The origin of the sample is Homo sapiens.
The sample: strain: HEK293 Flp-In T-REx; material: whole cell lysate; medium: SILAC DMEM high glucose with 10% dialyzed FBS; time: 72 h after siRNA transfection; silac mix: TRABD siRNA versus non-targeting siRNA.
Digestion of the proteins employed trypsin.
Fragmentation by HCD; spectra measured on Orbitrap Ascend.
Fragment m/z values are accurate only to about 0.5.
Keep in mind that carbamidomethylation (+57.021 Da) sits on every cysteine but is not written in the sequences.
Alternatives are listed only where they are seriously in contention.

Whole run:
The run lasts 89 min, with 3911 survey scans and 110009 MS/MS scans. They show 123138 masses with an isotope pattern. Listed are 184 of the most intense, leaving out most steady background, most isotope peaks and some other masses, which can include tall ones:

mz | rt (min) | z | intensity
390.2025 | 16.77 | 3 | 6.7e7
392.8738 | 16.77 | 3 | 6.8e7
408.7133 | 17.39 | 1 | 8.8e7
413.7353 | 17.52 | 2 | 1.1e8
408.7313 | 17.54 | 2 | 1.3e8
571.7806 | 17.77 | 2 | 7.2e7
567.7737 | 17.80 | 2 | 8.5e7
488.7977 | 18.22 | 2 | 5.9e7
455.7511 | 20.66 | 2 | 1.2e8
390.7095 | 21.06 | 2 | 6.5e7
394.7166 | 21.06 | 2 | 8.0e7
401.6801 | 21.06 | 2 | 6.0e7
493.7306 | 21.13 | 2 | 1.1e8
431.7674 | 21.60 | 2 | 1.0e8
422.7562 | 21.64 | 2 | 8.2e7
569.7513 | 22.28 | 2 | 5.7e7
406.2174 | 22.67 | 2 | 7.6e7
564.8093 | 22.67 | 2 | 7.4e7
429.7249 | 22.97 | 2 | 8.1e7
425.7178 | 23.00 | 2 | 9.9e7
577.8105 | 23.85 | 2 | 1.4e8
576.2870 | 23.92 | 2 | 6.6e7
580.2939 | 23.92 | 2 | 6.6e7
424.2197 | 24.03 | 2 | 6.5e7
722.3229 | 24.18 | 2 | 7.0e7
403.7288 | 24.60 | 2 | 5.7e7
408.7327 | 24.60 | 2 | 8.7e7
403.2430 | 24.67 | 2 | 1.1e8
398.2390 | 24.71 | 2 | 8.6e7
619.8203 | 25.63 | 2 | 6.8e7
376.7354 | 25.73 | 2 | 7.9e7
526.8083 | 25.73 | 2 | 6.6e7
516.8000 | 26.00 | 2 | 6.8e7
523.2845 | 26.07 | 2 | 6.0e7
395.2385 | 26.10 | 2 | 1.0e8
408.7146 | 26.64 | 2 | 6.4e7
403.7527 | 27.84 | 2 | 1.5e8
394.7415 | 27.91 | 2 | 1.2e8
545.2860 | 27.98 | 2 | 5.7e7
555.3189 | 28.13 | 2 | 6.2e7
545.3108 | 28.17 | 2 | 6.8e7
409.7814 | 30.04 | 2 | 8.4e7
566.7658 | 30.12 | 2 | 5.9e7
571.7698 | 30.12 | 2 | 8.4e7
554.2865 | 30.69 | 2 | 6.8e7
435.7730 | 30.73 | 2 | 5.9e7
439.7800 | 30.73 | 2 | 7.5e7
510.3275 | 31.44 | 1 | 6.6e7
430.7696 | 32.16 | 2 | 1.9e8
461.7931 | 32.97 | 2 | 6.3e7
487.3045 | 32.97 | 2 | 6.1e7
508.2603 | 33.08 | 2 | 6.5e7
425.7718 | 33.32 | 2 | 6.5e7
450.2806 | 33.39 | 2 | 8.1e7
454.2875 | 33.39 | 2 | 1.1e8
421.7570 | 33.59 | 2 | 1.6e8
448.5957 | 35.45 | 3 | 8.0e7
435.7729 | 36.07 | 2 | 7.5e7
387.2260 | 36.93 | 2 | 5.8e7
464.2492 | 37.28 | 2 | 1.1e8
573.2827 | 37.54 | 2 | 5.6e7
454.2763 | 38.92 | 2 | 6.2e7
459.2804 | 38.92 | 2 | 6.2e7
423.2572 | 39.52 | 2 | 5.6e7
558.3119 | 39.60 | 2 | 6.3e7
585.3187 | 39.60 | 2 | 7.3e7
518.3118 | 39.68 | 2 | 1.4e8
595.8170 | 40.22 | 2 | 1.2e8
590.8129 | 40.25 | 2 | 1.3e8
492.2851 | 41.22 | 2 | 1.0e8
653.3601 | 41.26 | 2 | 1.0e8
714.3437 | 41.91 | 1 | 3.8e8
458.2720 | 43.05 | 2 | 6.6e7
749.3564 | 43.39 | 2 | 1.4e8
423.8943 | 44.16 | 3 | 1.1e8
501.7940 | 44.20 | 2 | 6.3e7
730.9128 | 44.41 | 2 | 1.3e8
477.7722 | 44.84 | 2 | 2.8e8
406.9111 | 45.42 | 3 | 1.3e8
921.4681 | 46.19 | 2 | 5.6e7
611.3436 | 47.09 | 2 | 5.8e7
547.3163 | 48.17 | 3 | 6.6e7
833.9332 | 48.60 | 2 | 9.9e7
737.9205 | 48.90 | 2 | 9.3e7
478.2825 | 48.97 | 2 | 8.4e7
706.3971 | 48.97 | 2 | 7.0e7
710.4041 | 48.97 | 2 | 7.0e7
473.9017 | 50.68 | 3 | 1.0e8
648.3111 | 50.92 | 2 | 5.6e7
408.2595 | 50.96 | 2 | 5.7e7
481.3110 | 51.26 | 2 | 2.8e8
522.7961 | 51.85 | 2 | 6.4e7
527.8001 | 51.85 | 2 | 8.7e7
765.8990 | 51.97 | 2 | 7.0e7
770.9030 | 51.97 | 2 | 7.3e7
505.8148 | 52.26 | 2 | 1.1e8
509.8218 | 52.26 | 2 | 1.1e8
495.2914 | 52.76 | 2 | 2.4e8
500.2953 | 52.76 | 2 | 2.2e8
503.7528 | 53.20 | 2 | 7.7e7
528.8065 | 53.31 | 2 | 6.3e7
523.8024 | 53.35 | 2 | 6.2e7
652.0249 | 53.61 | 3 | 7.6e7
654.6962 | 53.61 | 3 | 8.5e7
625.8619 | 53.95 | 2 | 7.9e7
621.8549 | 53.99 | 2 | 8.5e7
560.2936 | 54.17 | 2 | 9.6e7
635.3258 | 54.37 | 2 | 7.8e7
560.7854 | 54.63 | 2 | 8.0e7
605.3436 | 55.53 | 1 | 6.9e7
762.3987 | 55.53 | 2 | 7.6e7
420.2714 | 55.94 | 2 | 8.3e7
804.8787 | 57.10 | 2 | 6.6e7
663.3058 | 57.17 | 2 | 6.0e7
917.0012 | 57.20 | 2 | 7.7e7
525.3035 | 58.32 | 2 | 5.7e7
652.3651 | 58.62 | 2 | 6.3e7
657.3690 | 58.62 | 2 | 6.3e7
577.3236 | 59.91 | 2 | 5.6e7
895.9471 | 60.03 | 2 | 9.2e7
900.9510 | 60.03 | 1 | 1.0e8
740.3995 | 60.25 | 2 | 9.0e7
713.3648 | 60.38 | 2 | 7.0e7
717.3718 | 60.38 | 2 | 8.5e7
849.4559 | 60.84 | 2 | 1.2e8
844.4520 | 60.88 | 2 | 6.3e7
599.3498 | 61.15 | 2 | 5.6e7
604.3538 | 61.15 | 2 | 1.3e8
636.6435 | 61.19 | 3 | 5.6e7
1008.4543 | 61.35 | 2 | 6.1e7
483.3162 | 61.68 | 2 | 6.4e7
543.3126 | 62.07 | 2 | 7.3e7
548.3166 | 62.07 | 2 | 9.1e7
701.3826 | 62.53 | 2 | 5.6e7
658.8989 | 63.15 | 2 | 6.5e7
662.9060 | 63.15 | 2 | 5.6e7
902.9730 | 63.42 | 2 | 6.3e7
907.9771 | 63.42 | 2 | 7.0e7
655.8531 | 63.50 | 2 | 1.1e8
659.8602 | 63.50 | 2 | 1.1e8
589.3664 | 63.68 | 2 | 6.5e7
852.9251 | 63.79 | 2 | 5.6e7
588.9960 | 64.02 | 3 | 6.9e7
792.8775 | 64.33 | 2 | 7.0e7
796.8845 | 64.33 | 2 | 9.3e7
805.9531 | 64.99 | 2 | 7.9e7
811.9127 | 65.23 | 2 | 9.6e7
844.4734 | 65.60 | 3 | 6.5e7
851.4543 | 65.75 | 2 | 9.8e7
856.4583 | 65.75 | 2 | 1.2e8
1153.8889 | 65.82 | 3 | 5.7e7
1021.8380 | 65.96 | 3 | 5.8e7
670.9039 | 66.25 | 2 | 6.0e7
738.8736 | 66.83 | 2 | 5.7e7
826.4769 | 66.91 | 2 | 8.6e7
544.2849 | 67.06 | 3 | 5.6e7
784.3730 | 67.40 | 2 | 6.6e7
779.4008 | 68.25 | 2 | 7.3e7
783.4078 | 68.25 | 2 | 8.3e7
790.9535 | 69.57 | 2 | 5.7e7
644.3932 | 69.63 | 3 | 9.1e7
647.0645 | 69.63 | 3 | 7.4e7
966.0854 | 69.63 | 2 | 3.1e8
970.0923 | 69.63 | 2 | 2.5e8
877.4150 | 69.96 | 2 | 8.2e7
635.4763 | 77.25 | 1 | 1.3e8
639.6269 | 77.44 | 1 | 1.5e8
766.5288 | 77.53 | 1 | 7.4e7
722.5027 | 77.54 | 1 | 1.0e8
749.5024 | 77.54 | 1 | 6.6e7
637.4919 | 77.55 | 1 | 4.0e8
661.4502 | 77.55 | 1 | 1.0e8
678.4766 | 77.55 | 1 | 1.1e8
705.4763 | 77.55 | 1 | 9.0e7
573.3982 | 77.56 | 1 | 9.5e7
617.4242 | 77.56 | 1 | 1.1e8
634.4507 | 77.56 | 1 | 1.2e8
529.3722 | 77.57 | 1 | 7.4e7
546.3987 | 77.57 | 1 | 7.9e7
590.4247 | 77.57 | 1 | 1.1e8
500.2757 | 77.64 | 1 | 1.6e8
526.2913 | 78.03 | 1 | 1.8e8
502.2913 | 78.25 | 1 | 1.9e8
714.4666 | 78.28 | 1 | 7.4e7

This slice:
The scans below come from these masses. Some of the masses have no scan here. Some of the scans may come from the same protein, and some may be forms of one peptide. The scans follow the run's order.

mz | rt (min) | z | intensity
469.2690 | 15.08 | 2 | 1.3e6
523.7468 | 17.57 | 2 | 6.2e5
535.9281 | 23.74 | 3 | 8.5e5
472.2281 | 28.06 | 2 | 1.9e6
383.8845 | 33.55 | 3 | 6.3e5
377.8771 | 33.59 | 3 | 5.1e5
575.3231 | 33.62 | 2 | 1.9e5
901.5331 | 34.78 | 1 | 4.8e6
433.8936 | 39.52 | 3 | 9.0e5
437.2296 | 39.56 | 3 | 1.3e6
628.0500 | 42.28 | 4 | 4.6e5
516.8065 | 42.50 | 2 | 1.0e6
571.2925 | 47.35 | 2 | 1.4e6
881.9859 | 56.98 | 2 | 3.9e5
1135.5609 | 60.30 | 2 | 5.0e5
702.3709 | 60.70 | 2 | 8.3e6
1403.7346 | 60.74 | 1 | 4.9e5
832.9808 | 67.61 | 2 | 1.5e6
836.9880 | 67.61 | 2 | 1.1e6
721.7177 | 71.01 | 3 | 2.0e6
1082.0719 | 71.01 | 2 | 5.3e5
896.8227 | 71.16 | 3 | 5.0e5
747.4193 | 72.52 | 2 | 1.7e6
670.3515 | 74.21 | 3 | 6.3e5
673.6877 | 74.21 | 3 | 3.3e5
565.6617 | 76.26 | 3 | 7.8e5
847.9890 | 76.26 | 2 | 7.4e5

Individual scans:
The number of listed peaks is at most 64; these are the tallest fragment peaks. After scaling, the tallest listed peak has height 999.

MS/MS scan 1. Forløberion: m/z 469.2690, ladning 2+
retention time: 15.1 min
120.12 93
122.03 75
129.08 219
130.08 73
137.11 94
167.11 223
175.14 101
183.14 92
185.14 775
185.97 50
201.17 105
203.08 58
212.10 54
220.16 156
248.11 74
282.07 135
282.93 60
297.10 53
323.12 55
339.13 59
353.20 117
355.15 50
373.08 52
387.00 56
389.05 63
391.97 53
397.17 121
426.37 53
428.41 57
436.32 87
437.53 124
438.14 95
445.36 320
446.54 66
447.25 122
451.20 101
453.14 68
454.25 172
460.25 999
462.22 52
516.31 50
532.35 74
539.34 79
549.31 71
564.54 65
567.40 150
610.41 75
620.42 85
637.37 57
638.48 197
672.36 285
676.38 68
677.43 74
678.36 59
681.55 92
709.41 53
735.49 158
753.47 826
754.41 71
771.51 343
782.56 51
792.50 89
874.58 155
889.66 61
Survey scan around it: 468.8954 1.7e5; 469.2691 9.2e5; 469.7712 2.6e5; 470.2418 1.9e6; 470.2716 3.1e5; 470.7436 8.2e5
Assignments:
185.14,y_1 +R[Label:13C(6)15N(4)]
672.36,y_6
771.51,y_7 +V
454.25,b_4
567.40,b_5 +I
638.48,b_6 +A
753.47,b_7 +D
167.11,y_1-H2O
353.20,y_3-H2O
436.32,b_4-H2O
549.31,b_5-H2O
620.42,b_6-H2O
735.49,b_7-H2O
610.41,a_6
460.25,p-H2O++
Sequence: R[Label:13C(6)15N(4)]VTSIADR[Label:13C(6)15N(4)] - 99%
Source protein: Ribose-phosphate pyrophosphokinase 1 (PRPS1, P60891) (or a close relative)

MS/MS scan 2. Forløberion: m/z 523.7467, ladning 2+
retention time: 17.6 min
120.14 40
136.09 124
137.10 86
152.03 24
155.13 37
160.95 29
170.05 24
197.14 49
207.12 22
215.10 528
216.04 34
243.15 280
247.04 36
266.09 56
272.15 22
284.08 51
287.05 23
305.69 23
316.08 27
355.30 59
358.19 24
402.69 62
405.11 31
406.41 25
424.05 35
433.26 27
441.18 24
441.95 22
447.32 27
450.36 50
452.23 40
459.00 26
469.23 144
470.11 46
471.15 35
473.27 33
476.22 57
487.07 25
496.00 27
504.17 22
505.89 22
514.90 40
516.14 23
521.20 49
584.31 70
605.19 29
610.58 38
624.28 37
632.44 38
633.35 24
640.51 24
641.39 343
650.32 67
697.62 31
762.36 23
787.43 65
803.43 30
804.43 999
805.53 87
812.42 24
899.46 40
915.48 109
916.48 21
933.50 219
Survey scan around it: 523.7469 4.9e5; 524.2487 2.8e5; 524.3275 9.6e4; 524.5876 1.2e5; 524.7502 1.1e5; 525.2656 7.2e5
Assignments:
155.13,y_1 +K[Label:13C(6)15N(2)]
355.30,y_3 +AE
469.23,y_4 +N
584.31,y_5 +D
641.39,y_6 +G
804.43,y_7 +Y
933.50,y_8 +E
243.15,b_2 +LE
452.23,y_4-NH3
624.28,y_6-NH3
787.43,y_7-NH3
915.48,y_8-H2O
215.10,a_2
136.09,imm. Y
470.11,y_4 isotope
805.53,y_7 isotope
Sequence: LEYGDNAEK[Label:13C(6)15N(2)] - 99%
Source protein: RNA transcription, translation and transport factor protein (RTRAF, Q9Y224)

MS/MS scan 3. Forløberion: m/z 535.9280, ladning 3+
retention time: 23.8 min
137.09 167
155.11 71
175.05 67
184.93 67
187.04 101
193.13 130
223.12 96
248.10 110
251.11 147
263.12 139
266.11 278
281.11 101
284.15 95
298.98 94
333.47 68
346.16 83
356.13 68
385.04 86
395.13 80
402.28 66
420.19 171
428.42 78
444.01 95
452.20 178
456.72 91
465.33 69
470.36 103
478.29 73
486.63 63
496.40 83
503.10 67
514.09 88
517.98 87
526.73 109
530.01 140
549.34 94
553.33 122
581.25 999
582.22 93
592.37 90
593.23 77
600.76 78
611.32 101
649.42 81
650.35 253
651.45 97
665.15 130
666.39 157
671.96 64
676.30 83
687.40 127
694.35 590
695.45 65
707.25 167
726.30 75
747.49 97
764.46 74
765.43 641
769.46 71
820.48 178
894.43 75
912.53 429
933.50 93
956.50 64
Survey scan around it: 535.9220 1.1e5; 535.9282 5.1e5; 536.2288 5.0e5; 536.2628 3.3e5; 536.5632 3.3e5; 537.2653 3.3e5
Assignments:
155.11,y_1 +K[Label:13C(6)15N(2)]
284.15,y_2 +E
420.19,y_3 +K[Label:13C(6)15N(2)]
549.34,y_4 +E
650.35,y_5 +T
765.43,y_6 +D
912.53,y_7 +F
456.72,y_7++
266.11,b_2 +HQ
395.13,b_3 +E
452.20,b_4 +G
581.25,b_5 +E
694.35,b_6 +I
956.50,b_8 +FD
137.09,y_1-H2O
402.28,y_3-H2O
894.43,y_7-H2O
248.10,b_2-H2O
676.30,b_6-H2O
530.01,p-H2O+++
582.22,b_5 isotope
651.45,y_5 isotope
695.45,b_6 isotope
Sequence: HQEGEIFDTEK[Label:13C(6)15N(2)]EK[Label:13C(6)15N(2)] - 99%
Source protein: Large ribosomal subunit protein eL6 (RPL6, Q02878)

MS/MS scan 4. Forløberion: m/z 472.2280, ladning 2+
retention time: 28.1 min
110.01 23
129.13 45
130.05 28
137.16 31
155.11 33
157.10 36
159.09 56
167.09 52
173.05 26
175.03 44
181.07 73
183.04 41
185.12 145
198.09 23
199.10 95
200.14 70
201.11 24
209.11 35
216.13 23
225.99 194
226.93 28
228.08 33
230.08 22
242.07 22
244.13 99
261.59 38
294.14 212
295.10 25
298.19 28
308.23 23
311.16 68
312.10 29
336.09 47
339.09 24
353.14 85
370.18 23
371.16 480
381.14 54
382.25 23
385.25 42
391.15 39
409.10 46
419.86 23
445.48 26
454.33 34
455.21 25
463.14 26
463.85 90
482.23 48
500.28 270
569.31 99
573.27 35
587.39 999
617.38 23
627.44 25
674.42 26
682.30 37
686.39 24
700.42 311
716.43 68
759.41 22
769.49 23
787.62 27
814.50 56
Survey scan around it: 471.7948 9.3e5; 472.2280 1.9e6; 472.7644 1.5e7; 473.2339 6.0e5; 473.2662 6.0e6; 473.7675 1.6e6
Assignments:
185.12,y_1 +R[Label:13C(6)15N(4)]
371.16,y_2 +W
500.28,y_3 +E
587.39,y_4 +S
294.14,y_4++
700.42,y_5 +I
814.50,y_6 +N
244.13,b_2 +EN
573.27,b_5 +ISE
759.41,b_6 +W
353.14,y_2-H2O
482.23,y_3-H2O
569.31,y_4-H2O
225.99,b_2-H2O
216.13,a_2
159.09,imm. W
Sequence: ENISEWR[Label:13C(6)15N(4)] - 99%
Source protein: Ribose-phosphate pyrophosphokinase 1 (PRPS1, P60891)

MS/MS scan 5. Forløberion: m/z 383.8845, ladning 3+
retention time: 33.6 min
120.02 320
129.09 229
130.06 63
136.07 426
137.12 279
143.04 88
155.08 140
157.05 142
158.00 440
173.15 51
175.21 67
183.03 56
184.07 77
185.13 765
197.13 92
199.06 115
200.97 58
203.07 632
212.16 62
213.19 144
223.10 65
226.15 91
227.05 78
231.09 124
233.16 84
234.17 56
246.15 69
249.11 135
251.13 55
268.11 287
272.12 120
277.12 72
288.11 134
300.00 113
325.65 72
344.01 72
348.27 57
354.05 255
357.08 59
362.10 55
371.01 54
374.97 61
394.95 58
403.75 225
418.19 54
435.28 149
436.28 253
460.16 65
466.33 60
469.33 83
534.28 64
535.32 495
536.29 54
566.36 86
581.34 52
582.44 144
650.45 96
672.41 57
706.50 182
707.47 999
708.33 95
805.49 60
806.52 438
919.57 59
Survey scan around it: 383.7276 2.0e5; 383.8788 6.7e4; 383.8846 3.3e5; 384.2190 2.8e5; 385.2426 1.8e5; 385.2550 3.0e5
Assignments:
185.13,y_1 +R[Label:13C(6)15N(4)]
436.28,y_3 +K[Label:13C(6)15N(2)]D
535.32,y_4 +V
268.11,y_4++
650.45,y_5 +D
325.65,y_5++
707.47,y_6 +G
354.05,y_6++
806.52,y_7 +V
403.75,y_7++
919.57,y_8 +L
231.09,b_2 +MV
418.19,y_3-H2O
203.07,a_2
536.29,y_4 isotope
708.33,y_6 isotope
Sequence: MVLVGDVK[Label:13C(6)15N(2)]DR[Label:13C(6)15N(4)] - 99%
Source protein: Ribose-phosphate pyrophosphokinase 1 (PRPS1, P60891) (or a close relative)

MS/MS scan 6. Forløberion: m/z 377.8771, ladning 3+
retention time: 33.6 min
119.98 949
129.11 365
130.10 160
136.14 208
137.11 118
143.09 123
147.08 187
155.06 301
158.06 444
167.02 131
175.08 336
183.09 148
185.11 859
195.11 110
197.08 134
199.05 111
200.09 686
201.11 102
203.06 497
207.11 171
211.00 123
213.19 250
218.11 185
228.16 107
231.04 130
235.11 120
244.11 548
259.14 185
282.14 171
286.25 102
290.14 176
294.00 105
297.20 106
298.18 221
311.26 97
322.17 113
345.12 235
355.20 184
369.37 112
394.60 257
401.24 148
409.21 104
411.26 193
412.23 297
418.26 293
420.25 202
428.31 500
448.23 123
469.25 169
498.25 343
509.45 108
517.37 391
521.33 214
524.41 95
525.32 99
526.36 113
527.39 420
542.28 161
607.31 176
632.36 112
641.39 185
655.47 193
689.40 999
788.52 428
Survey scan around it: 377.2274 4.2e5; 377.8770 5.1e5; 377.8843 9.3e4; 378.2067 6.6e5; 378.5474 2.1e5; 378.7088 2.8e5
Compared with scan 5, this peptide measures about 18.02 Da lighter. Moved by the same mass, divided by the ion's charge: scan 5's y_3 to 418.26, y_4 to 517.37, y_5 to 632.36, y_6 to 689.40, y_6++ to 345.12.
Assignments:
175.08,y_1 +R
290.14,y_2 +D
418.26,y_3 +K
517.37,y_4 +V
632.36,y_5 +D
689.40,y_6 +G
345.12,y_6++
788.52,y_7 +V
401.24,y_3-NH3
203.06,a_2
Sequence: MVLVGDVKDR - 99%
Source protein: Ribose-phosphate pyrophosphokinase 1 (PRPS1, P60891) (or a close relative)

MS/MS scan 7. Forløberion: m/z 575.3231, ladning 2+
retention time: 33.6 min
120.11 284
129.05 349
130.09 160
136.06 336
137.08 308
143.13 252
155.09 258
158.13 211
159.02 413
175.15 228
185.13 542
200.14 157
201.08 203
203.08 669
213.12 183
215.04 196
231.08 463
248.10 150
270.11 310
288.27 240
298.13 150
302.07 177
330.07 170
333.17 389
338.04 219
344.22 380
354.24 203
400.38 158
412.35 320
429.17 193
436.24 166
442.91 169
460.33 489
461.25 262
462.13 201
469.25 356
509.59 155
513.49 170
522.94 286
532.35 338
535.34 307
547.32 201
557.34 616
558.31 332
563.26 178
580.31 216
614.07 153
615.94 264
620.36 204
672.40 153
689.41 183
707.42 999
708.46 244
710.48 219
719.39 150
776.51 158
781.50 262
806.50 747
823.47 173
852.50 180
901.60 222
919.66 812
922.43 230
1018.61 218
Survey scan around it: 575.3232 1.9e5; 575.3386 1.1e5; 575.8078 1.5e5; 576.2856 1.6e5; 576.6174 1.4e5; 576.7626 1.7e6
The same neutral mass as scan 5, in a different charge state and at about the same time. Recurring here: that scan's b_2, y_1, y_3, y_4, y_6, y_6++, y_7 and y_8.
Assignments:
185.13,y_1 +R[Label:13C(6)15N(4)]
436.24,y_3 +K[Label:13C(6)15N(2)]D
535.34,y_4 +V
707.42,y_6 +GD
354.24,y_6++
806.50,y_7 +V
919.66,y_8 +L
460.33,y_8++
1018.61,y_9 +V
231.08,b_2 +MV
344.22,b_3 +L
689.41,y_6-H2O
213.12,b_2-H2O
203.08,a_2
708.46,y_6 isotope
Sequence: MVLVGDVK[Label:13C(6)15N(2)]DR[Label:13C(6)15N(4)] - 99%
Source protein: Ribose-phosphate pyrophosphokinase 1 (PRPS1, P60891) (or a close relative)

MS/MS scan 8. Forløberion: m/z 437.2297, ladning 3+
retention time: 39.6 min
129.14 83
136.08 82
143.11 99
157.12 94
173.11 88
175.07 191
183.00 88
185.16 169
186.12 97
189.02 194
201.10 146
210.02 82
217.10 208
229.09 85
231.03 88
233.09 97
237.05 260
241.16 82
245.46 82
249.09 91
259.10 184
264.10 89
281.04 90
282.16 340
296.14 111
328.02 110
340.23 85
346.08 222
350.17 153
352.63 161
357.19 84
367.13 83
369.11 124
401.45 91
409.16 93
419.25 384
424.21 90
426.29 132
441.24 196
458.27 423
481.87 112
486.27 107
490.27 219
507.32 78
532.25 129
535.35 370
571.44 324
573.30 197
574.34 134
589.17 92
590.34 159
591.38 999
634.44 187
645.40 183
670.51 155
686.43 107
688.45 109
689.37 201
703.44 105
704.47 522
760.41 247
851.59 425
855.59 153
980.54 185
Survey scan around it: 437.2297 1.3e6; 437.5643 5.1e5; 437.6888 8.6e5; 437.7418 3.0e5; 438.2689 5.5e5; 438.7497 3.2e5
Assignments:
185.16,y_1 +R[Label:13C(6)15N(4)]
282.16,y_2 +P
419.25,y_3 +H
490.27,y_4 +A
591.38,y_5 +T
296.14,y_5++
704.47,y_6 +L
352.63,y_6++
851.59,y_7 +F
426.29,y_7++
980.54,y_8 +E
201.10,b_2 +LS
441.24,b_4-H2O
173.11,a_2
Sequence: LSEEFLTAHPR[Label:13C(6)15N(4)] - 99%
Source protein: Tubulin-specific chaperone E (TBCE, Q15813)

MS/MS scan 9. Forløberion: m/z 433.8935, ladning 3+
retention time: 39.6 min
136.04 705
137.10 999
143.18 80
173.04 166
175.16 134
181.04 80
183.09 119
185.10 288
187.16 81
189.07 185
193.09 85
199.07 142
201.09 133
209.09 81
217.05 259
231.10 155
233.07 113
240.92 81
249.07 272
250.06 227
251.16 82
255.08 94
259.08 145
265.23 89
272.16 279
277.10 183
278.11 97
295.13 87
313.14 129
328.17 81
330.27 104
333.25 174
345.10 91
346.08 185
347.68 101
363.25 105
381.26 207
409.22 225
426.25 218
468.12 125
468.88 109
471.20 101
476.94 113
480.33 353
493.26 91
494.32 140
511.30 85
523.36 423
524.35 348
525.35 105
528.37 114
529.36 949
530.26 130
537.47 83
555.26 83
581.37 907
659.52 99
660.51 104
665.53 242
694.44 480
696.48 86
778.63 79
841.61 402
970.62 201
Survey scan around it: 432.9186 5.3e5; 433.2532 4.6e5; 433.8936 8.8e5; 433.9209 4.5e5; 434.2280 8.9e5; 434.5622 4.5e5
Against scan 8, the neutral mass is about 10.01 Da lighter. Recurring here: scan 8's b_2. Moved by the same mass: scan 8's y_1 to 175.16, y_2 to 272.16, y_3 to 409.22, y_4 to 480.33, y_5 to 581.37.
Assignments:
175.16,y_1 +R
272.16,y_2 +P
409.22,y_3 +H
480.33,y_4 +A
240.92,y_4++
581.37,y_5 +T
694.44,y_6 +L
347.68,y_6++
841.61,y_7 +F
970.62,y_8 +E
201.09,b_2 +LS
330.27,b_3 +E
183.09,b_2-H2O
Sequence: LSEEFLTAHPR - 99%
Source protein: Tubulin-specific chaperone E (TBCE, Q15813)

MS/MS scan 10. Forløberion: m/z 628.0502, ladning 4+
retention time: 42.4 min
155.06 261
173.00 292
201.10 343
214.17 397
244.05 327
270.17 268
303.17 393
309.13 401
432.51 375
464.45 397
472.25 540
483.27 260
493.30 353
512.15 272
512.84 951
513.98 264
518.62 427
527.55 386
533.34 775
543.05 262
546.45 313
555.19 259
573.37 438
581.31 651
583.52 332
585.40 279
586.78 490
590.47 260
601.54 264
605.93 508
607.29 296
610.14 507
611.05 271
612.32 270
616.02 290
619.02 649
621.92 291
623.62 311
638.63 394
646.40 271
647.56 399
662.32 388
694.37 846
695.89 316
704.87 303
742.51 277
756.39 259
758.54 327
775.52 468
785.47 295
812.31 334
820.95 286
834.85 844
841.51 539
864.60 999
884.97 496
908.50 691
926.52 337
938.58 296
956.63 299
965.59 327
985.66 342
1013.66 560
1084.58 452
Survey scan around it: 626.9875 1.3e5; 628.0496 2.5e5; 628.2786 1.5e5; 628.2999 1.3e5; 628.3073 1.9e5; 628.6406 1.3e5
Relative to scan 3, this peptide measures about 903.41 Da heavier. Recurring here: that scan's b_5 and b_6. Moved by the same mass, divided by the ion's charge: that scan's y_7++ to 908.50 (y_14++ here).
Assignments:
303.17,y_2 +QR
533.34,y_4 +TE
646.40,y_5 +I
775.52,y_6 +E
938.58,y_7 +Y
662.32,y_10++ +KEK
834.85,y_13++ +DTE
908.50,y_14++ +F
581.31,b_5
694.37,b_6 +I
841.51,b_7 +F
623.62,p-H2O++++
Sequence: HQEGEIFDTEKEKYEITEQR - 99%
Source protein: Large ribosomal subunit protein eL6 (RPL6, Q02878)

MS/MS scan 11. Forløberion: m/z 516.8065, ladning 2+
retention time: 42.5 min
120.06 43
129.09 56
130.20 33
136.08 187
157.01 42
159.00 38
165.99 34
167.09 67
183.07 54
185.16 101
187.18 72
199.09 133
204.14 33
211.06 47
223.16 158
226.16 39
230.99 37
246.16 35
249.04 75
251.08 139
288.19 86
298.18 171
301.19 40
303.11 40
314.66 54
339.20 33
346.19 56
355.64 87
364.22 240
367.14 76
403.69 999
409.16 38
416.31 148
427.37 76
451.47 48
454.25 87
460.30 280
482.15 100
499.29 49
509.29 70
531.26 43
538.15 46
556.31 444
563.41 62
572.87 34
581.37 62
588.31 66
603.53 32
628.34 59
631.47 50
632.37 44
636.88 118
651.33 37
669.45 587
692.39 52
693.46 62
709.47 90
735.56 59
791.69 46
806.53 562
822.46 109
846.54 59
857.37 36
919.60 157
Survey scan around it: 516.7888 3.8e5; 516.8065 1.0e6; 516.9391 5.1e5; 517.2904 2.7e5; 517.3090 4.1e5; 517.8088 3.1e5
Assignments:
185.16,y_1 +R[Label:13C(6)15N(4)]
298.18,y_2 +L
427.37,y_3 +E
556.31,y_4 +E
669.45,y_5 +I
806.53,y_6 +H
403.69,y_6++
919.60,y_7 +L
364.22,b_3 +LLH
735.56,b_6 +IEE
651.33,y_5-H2O
346.19,b_3-H2O
588.31,b_5-H2O
199.09,a_2
460.30,y_7++ or b_4-NH3
Sequence: LLHIEELR[Label:13C(6)15N(4)] - 99%
Source protein: RNA transcription, translation and transport factor protein (RTRAF, Q9Y224)

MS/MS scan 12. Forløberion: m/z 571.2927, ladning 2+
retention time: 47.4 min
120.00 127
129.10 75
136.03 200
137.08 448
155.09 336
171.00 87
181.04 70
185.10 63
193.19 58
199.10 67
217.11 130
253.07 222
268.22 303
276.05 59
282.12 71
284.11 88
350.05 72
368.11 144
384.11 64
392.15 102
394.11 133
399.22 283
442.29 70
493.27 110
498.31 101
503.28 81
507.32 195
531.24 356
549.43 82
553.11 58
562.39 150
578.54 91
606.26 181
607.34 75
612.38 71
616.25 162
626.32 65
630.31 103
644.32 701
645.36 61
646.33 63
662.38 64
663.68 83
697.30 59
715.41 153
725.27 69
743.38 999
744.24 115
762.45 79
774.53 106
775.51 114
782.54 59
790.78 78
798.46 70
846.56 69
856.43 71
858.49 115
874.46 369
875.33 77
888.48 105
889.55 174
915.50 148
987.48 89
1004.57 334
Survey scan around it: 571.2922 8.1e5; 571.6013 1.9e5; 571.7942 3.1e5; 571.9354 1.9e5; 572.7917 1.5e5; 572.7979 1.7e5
Assignments:
155.09,y_1 +K[Label:13C(6)15N(2)]
268.22,y_2 +L
399.22,y_3 +M
498.31,y_4 +V
774.53,y_6 +YL
889.55,y_7 +D
1004.57,y_8 +D
253.07,b_2 +HD
368.11,b_3 +D
531.24,b_4 +Y
644.32,b_5 +L
743.38,b_6 +V
874.46,b_7 +M
987.48,b_8 +L
137.08,y_1-H2O
350.05,b_3-H2O
626.32,b_5-H2O
725.27,b_6-H2O
856.43,b_7-H2O
715.41,a_6
562.39,p-H2O++
136.03,imm. Y
645.36,b_5 isotope
744.24,b_6 isotope
875.33,b_7 isotope
Sequence: HDDYLVMLK[Label:13C(6)15N(2)] - 99%
Source protein: RNA transcription, translation and transport factor protein (RTRAF, Q9Y224)

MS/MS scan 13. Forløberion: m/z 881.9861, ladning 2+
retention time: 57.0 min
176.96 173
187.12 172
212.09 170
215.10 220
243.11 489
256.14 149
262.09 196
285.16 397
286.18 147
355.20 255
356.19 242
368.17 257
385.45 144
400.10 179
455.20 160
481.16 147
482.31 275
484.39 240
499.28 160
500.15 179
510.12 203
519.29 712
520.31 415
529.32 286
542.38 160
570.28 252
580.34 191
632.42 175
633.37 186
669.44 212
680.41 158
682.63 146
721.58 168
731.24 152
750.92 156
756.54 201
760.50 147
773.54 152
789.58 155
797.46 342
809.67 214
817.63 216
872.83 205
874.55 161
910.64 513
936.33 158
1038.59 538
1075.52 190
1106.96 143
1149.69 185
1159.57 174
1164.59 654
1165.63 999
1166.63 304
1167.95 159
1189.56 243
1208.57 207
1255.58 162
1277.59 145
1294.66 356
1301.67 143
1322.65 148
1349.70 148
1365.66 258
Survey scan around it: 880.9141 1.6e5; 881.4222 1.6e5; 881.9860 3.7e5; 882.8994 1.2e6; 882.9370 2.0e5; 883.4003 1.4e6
Assignments:
256.14,y_2 +AR[Label:13C(6)15N(4)]
499.28,y_4 +NE
570.28,y_5 +A
669.44,y_6 +V
797.46,y_7 +Q
910.64,y_8 +L
1038.59,y_9 +Q
1166.63,y_10 +Q
1294.66,y_11 +Q
243.11,b_2 +LE
356.19,b_3 +I
368.17,y_3-NH3
580.34,b_5-NH3
215.10,a_2
Sequence: LEILQQQLQVANEAR[Label:13C(6)15N(4)] - 99%
Source protein: Nuclear mitotic apparatus protein 1 (NUMA1, Q14980)

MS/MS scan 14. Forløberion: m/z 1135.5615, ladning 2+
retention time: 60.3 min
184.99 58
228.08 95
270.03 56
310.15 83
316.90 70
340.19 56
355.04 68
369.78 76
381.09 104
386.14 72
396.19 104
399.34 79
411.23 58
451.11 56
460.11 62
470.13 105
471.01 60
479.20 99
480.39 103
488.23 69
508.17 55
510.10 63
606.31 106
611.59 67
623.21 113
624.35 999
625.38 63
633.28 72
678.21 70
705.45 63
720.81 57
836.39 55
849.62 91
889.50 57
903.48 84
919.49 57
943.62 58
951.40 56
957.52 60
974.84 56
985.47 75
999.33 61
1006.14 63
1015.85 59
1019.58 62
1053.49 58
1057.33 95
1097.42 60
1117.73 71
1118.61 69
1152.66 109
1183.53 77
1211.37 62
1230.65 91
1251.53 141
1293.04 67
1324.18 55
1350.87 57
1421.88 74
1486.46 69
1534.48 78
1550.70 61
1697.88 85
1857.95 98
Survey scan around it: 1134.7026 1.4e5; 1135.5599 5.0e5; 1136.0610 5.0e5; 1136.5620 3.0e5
Assignments:
270.03,y_2 +DK[Label:13C(6)15N(2)]
399.34,y_3 +E
624.35,y_5 +PQ
1053.49,y_9
1152.66,y_10 +V
1251.53,y_11 +V
1350.87,y_12 +V
1421.88,y_13 +A
1550.70,y_14 +E
1697.88,y_15 +F
1857.95,y_16 +C
228.08,b_2 +IN
1019.58,b_9
381.09,y_3-H2O
606.31,y_5-H2O
396.19,b_4-NH3
903.48,b_8-NH3
849.62,y_15++ or b_7
625.38,y_5 isotope
Sequence: INNACFEAVVVTNTIPQEDK[Label:13C(6)15N(2)] - 99%
Source protein: Ribose-phosphate pyrophosphokinase 1 (PRPS1, P60891)

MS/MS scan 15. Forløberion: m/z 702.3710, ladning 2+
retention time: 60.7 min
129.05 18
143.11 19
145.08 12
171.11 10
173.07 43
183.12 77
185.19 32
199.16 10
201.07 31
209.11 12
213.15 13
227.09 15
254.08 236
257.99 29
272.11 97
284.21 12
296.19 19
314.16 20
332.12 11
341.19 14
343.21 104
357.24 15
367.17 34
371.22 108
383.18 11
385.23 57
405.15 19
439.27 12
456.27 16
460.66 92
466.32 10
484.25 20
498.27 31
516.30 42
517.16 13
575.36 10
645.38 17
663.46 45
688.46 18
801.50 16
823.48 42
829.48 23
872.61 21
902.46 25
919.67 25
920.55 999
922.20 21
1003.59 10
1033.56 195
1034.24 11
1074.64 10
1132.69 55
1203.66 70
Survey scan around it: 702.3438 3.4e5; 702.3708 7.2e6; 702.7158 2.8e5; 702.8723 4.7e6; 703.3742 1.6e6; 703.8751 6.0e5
Assignments:
185.19,y_1 +R[Label:13C(6)15N(4)]
516.30,y_4 +PYA
663.46,y_5 +F
823.48,y_6 +C
920.55,y_7 +P
460.66,y_7++
1033.56,y_8 +I
1132.69,y_9 +V
1203.66,y_10 +A
201.07,b_2 +VT
272.11,b_3 +A
371.22,b_4 +V
498.27,y_4-H2O
902.46,y_7-H2O
183.12,b_2-H2O
254.08,b_3-H2O
173.07,a_2
343.21,a_4
517.16,y_4 isotope
Sequence: VTAVIPCFPYAR[Label:13C(6)15N(4)] - 99%
Source protein: Ribose-phosphate pyrophosphokinase 1 (PRPS1, P60891) (or a close relative)

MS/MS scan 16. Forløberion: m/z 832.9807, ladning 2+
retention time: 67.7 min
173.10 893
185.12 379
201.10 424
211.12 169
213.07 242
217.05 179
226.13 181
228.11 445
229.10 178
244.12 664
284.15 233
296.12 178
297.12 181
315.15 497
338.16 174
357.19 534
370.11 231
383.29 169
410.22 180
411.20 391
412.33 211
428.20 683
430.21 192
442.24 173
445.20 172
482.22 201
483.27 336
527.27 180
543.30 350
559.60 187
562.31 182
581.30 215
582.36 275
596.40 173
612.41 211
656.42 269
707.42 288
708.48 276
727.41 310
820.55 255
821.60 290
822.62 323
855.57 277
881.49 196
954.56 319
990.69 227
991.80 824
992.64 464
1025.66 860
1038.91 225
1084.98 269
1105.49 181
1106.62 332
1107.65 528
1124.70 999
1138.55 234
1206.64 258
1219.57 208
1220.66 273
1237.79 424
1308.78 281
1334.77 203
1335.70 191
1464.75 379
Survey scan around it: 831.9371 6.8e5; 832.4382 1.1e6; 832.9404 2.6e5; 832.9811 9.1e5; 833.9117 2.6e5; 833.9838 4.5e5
Assignments:
244.12,y_2 +PK
430.21,y_4 +AD
543.30,y_5 +I
656.42,y_6 +I
727.41,y_7 +A
855.57,y_8 +Q
954.56,y_9 +V
1025.66,y_10 +A
1124.70,y_11 +V
1237.79,y_12 +I
1308.78,y_13 +A
228.11,b_2 +IN
357.19,b_3 +E
428.20,b_4 +A
226.13,y_2-H2O
1107.65,y_11-NH3
1220.66,y_12-NH3
211.12,b_2-NH3
410.22,b_4-H2O
411.20,b_4-NH3
612.41,a_6
Sequence: INEAIVAVQAIIADPK - 98%
Source protein: RNA transcription, translation and transport factor protein (RTRAF, Q9Y224)

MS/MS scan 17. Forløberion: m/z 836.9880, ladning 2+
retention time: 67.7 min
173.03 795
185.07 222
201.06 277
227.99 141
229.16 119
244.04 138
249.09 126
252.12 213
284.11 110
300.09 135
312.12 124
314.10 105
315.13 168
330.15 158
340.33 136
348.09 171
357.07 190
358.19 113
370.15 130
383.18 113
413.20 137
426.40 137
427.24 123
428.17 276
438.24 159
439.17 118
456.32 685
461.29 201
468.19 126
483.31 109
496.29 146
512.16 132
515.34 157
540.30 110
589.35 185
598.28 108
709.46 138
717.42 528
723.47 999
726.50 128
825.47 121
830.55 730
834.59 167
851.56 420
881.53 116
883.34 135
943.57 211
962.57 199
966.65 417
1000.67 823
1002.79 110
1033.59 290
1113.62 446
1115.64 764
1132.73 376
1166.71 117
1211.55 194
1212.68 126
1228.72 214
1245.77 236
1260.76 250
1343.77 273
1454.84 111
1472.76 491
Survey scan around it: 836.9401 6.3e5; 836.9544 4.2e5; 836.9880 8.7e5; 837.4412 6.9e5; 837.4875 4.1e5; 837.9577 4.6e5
Against scan 16, this peptide measures about 8.01 Da heavier. The peaks in common include scan 16's b_2, b_3 and b_4. Moved by the same mass: scan 16's y_2 to 252.12, y_4 to 438.24, y_9 to 962.57, y_10 to 1033.59, y_11 to 1132.73.
Assignments:
252.12,y_2 +PK[Label:13C(6)15N(2)]
438.24,y_4 +AD
962.57,y_9
1033.59,y_10 +A
1132.73,y_11 +V
1245.77,y_12 +I
723.47,y_14++ +EA
227.99,b_2 +IN
357.07,b_3 +E
428.17,b_4 +A
717.42,y_7-H2O
1115.64,y_11-NH3
1228.72,y_12-NH3
Sequence: INEAIVAVQAIIADPK[Label:13C(6)15N(2)] - 98%
Source protein: RNA transcription, translation and transport factor protein (RTRAF, Q9Y224)

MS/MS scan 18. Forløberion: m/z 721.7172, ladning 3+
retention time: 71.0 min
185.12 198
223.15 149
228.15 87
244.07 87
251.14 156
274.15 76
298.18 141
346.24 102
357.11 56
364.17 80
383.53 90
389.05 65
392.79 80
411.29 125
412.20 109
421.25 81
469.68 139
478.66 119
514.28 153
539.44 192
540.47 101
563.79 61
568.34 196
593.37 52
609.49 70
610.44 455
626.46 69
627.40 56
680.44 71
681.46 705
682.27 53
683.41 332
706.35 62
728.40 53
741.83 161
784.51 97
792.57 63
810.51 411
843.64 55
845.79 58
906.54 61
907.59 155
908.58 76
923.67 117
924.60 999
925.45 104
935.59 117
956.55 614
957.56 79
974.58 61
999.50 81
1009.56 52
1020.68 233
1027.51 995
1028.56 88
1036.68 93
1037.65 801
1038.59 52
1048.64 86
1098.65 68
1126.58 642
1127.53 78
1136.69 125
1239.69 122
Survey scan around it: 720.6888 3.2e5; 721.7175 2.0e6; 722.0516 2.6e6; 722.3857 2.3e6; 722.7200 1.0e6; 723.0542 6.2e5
Assignments:
185.12,y_1 +R[Label:13C(6)15N(4)]
298.18,y_2 +L
411.29,y_3 +I
539.44,y_4 +Q
610.44,y_5 +A
681.46,y_6 +A
810.51,y_7 +E
924.60,y_8 +N
1037.65,y_9 +L
1136.69,y_10 +V
251.14,b_2 +HI
364.17,b_3 +L
421.25,b_4 +G
568.34,b_5 +F
683.41,b_6 +D
784.51,b_7 +T
392.79,b_7++
956.55,b_9 +GD
478.66,b_9++
1027.51,b_10 +A
514.28,b_10++
1126.58,b_11 +V
563.79,b_11++
1239.69,b_12 +L
741.83,b_14++ +NE
593.37,y_5-NH3
792.57,y_7-H2O
906.54,y_8-H2O
907.59,y_8-NH3
1020.68,y_9-NH3
346.24,b_3-H2O
1009.56,b_10-H2O
223.15,a_2
682.27,y_6 isotope
908.58,y_8-NH3 isotope
925.45,y_8 isotope
957.56,b_9 isotope
1028.56,b_10 isotope
1038.59,y_9 isotope
1127.53,b_11 isotope
Sequence: HILGFDTGDAVLNEAAQILR[Label:13C(6)15N(4)] - 99%
Source protein: RNA transcription, translation and transport factor protein (RTRAF, Q9Y224)

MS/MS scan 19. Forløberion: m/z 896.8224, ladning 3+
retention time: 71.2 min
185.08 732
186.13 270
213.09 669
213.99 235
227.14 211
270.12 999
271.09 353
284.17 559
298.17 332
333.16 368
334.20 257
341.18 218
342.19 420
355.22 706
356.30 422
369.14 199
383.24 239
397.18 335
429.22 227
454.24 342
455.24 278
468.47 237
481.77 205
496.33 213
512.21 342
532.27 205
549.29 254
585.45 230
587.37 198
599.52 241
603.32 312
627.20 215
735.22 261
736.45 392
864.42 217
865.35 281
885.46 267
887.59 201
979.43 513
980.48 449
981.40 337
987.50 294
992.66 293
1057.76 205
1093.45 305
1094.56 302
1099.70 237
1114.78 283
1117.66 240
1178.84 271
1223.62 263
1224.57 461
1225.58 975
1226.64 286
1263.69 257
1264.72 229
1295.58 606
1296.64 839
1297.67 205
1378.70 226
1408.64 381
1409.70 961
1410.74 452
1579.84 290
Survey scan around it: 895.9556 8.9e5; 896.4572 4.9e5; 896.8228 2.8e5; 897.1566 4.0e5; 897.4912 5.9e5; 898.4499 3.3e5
Assignments:
185.08,y_1 +R[Label:13C(6)15N(4)]
532.27,y_4 +HLP
603.32,y_5 +A
992.66,y_8 +YLI
1117.66,y_19++
227.14,b_2 +LL
342.19,b_3 +D
549.29,b_10++
987.50,b_17++
585.45,y_5-H2O
Sequence: LLDLSSNQLIDENQLYLIAHLPR[Label:13C(6)15N(4)] - 80%
Source protein: Tubulin-specific chaperone E (TBCE, Q15813), if the peptide is right

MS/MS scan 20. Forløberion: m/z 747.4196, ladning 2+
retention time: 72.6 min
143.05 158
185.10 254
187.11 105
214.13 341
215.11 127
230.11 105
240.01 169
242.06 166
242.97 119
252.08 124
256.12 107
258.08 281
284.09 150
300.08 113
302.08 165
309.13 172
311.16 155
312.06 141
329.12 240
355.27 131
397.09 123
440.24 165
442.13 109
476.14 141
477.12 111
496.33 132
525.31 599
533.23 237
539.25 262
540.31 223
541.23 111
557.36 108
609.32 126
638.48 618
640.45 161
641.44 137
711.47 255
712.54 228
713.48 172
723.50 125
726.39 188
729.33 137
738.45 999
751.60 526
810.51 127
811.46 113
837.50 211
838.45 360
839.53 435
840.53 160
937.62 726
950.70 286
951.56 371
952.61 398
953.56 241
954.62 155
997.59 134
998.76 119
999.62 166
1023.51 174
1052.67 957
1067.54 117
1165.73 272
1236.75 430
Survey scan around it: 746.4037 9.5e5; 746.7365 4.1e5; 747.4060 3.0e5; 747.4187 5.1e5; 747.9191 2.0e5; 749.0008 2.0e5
Assignments:
185.10,y_1 +R[Label:13C(6)15N(4)]
284.09,y_2 +V
355.27,y_3 +A
525.31,y_5 +GL
638.48,y_6 +L
751.60,y_7 +L
937.62,y_8 +W
1052.67,y_9 +D
1165.73,y_10 +I
1236.75,y_11 +A
258.08,b_2 +QE
329.12,b_3 +A
442.13,b_4 +I
557.36,b_5 +D
311.16,b_3-H2O
539.25,b_5-H2O
726.39,b_6-NH3
838.45,b_7-H2O
951.56,b_8-H2O
230.11,a_2
738.45,p-H2O++
Sequence: QEAIDWLLGLAVR[Label:13C(6)15N(4)] - 99%
Source protein: RNA transcription, translation and transport factor protein (RTRAF, Q9Y224)

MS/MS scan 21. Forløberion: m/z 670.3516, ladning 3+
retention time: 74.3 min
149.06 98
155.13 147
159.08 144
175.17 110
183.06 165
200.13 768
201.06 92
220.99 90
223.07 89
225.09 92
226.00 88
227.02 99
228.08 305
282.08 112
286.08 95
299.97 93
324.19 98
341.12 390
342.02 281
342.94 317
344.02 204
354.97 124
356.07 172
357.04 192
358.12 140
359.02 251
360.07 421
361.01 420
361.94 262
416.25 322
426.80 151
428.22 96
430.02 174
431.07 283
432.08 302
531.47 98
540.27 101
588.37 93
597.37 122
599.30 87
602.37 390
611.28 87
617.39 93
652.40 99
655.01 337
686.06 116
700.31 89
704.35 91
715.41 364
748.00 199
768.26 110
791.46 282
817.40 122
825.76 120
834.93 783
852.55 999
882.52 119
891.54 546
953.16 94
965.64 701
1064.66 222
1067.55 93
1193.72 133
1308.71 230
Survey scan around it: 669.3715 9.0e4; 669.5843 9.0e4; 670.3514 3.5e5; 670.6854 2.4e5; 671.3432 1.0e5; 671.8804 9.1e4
Assignments:
175.17,y_1 +R
416.25,y_3 +QL
602.37,y_5 +AD
715.41,y_6 +I
852.55,y_7 +H
426.80,y_7++
965.64,y_8 +I
1064.66,y_9 +V
1193.72,y_10 +E
597.37,y_10++
1308.71,y_11 +D
655.01,y_11++
748.00,y_12++ +W
791.46,y_13++ +S
834.93,y_14++ +S
891.54,y_15++ +L
228.08,b_2 +NL
341.12,b_3 +L
428.22,b_4 +S
704.35,b_12++
882.52,y_15-H2O++
324.19,b_3-NH3
200.13,a_2
159.08,imm. W
Sequence: NLLSSWDEVIHIADQLR - 99%
Source protein: Tubulin-specific chaperone E (TBCE, Q15813)

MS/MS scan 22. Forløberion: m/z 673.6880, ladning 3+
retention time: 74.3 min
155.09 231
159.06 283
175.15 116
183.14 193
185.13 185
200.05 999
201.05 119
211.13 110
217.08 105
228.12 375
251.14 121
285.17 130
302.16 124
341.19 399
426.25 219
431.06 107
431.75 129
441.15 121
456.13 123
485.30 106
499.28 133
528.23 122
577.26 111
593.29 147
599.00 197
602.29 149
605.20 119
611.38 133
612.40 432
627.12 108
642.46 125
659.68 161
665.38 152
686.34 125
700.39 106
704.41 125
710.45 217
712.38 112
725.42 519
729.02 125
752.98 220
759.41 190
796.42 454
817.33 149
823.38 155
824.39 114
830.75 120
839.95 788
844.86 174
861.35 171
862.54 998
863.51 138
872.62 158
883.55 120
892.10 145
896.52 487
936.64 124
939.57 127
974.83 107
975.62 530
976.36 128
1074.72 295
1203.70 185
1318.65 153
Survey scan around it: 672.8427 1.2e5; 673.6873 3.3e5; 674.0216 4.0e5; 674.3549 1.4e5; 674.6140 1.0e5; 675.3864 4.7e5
Compared with scan 21, the neutral mass is about 10.01 Da heavier. The peaks in common include that scan's b_2, b_3 and b_12++. Moved by the same mass: that scan's y_1 to 185.13, y_3 to 426.25, y_5 to 612.40, y_6 to 725.42, y_7 to 862.54.
Assignments:
185.13,y_1 +R[Label:13C(6)15N(4)]
426.25,y_3 +QL
612.40,y_5 +AD
725.42,y_6 +I
862.54,y_7 +H
431.75,y_7++
975.62,y_8 +I
1074.72,y_9 +V
1203.70,y_10 +E
602.29,y_10++
1318.65,y_11 +D
752.98,y_12++ +W
796.42,y_13++ +S
839.95,y_14++ +S
896.52,y_15++ +L
228.12,b_2 +NL
341.19,b_3 +L
704.41,b_12++
861.35,b_15++ +ADQ
211.13,b_2-NH3
200.05,a_2
159.06,imm. W
863.51,y_7 isotope
Sequence: NLLSSWDEVIHIADQLR[Label:13C(6)15N(4)] - 99%
Source protein: Tubulin-specific chaperone E (TBCE, Q15813)

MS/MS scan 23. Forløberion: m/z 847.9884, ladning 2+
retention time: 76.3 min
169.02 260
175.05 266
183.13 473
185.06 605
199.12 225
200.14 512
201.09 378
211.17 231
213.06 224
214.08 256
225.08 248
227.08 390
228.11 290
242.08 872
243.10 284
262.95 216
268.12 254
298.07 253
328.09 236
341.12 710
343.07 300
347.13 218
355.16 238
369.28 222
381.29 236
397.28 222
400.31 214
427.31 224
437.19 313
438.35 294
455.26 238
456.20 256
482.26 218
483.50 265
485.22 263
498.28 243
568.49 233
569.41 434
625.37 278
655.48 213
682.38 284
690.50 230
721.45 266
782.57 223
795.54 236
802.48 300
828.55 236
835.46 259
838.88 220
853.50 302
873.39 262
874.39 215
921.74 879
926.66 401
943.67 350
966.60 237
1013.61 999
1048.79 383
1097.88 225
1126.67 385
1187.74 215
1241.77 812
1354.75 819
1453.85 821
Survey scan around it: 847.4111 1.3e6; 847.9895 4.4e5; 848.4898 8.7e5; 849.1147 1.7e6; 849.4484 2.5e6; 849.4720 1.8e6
Assignments:
185.06,y_1 +R[Label:13C(6)15N(4)]
298.07,y_2 +I
369.28,y_3 +A
498.28,y_4 +E
795.54,y_7 +ILA
926.66,y_8 +M
1013.61,y_9 +S
1126.67,y_10 +I
1241.77,y_11 +D
1354.75,y_12 +I
1453.85,y_13 +V
242.08,b_2 +IQ
341.12,b_3 +V
225.08,b_2-NH3
437.19,b_4-NH3
214.08,a_2
569.41,y_5 or b_5
682.38,y_6 or b_6
838.88,p-H2O++
Sequence: IQVIDISMILAEAIR[Label:13C(6)15N(4)] - 99%
Source protein: Ribose-phosphate pyrophosphokinase 1 (PRPS1, P60891) (or a close relative)

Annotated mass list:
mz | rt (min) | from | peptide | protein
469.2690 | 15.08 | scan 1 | R[Label:13C(6)15N(4)]VTSIADR[Label:13C(6)15N(4)] | PRPS1 (or a close relative)
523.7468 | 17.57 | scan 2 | LEYGDNAEK[Label:13C(6)15N(2)] | RTRAF
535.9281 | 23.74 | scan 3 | HQEGEIFDTEK[Label:13C(6)15N(2)]EK[Label:13C(6)15N(2)] | RPL6
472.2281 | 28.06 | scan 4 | ENISEWR[Label:13C(6)15N(4)] | PRPS1
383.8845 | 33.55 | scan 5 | MVLVGDVK[Label:13C(6)15N(2)]DR[Label:13C(6)15N(4)] | PRPS1 (or a close relative)
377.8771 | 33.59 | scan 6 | MVLVGDVKDR | PRPS1 (or a close relative)
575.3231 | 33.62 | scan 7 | MVLVGDVK[Label:13C(6)15N(2)]DR[Label:13C(6)15N(4)] | PRPS1 (or a close relative)
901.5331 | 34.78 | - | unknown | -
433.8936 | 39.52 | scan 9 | LSEEFLTAHPR | TBCE
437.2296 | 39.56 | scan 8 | LSEEFLTAHPR[Label:13C(6)15N(4)] | TBCE
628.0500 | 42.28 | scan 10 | HQEGEIFDTEKEKYEITEQR | RPL6
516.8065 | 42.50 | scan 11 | LLHIEELR[Label:13C(6)15N(4)] | RTRAF
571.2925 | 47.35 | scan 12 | HDDYLVMLK[Label:13C(6)15N(2)] | RTRAF
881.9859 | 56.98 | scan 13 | LEILQQQLQVANEAR[Label:13C(6)15N(4)] | NUMA1
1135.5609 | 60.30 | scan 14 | INNACFEAVVVTNTIPQEDK[Label:13C(6)15N(2)] | PRPS1
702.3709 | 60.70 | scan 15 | VTAVIPCFPYAR[Label:13C(6)15N(4)] | PRPS1 (or a close relative)
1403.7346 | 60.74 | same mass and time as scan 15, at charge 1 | VTAVIPCFPYAR[Label:13C(6)15N(4)] | PRPS1 (or a close relative)
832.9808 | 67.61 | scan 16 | INEAIVAVQAIIADPK | RTRAF
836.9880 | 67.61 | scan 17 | INEAIVAVQAIIADPK[Label:13C(6)15N(2)] | RTRAF
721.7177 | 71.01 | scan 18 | HILGFDTGDAVLNEAAQILR[Label:13C(6)15N(4)] | RTRAF
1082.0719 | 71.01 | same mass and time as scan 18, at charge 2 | HILGFDTGDAVLNEAAQILR[Label:13C(6)15N(4)] | RTRAF
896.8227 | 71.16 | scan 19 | LLDLSSNQLIDENQLYLIAHLPR[Label:13C(6)15N(4)] (uncertain) | TBCE, if the peptide is right
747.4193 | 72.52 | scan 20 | QEAIDWLLGLAVR[Label:13C(6)15N(4)] | RTRAF
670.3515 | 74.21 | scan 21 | NLLSSWDEVIHIADQLR | TBCE
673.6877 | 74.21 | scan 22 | NLLSSWDEVIHIADQLR[Label:13C(6)15N(4)] | TBCE
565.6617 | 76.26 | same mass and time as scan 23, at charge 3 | IQVIDISMILAEAIR[Label:13C(6)15N(4)] | PRPS1 (or a close relative)
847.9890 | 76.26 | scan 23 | IQVIDISMILAEAIR[Label:13C(6)15N(4)] | PRPS1 (or a close relative)

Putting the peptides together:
- Scans 1, 4, 5, 6, 7, 14, 15 and 23: 6 peptides of Ribose-phosphate pyrophosphokinase 1 (PRPS1, P60891). These scans cover residues 85-96, 157-163, 177-184, 205-214, 261-280 and 287-301 of its 318 residues. 4 of the peptides could also come from a close relative.
- Scans 2, 11, 12, 16, 17, 18 and 20: 6 peptides of RNA transcription, translation and transport factor protein (RTRAF, Q9Y224). These scans cover residues 77-98, 146-154, 186-213 and 219-234 of its 244 residues.
- Scans 3 and 10: 2 peptides of Large ribosomal subunit protein eL6 (RPL6, Q02878). These scans cover residues 227-246 of its 288 residues.
- Scans 8, 9, 21 and 22: 2 peptides of Tubulin-specific chaperone E (TBCE, Q15813). These scans cover residues 163-179 and 407-417 of its 527 residues. Scan 19 may belong here too.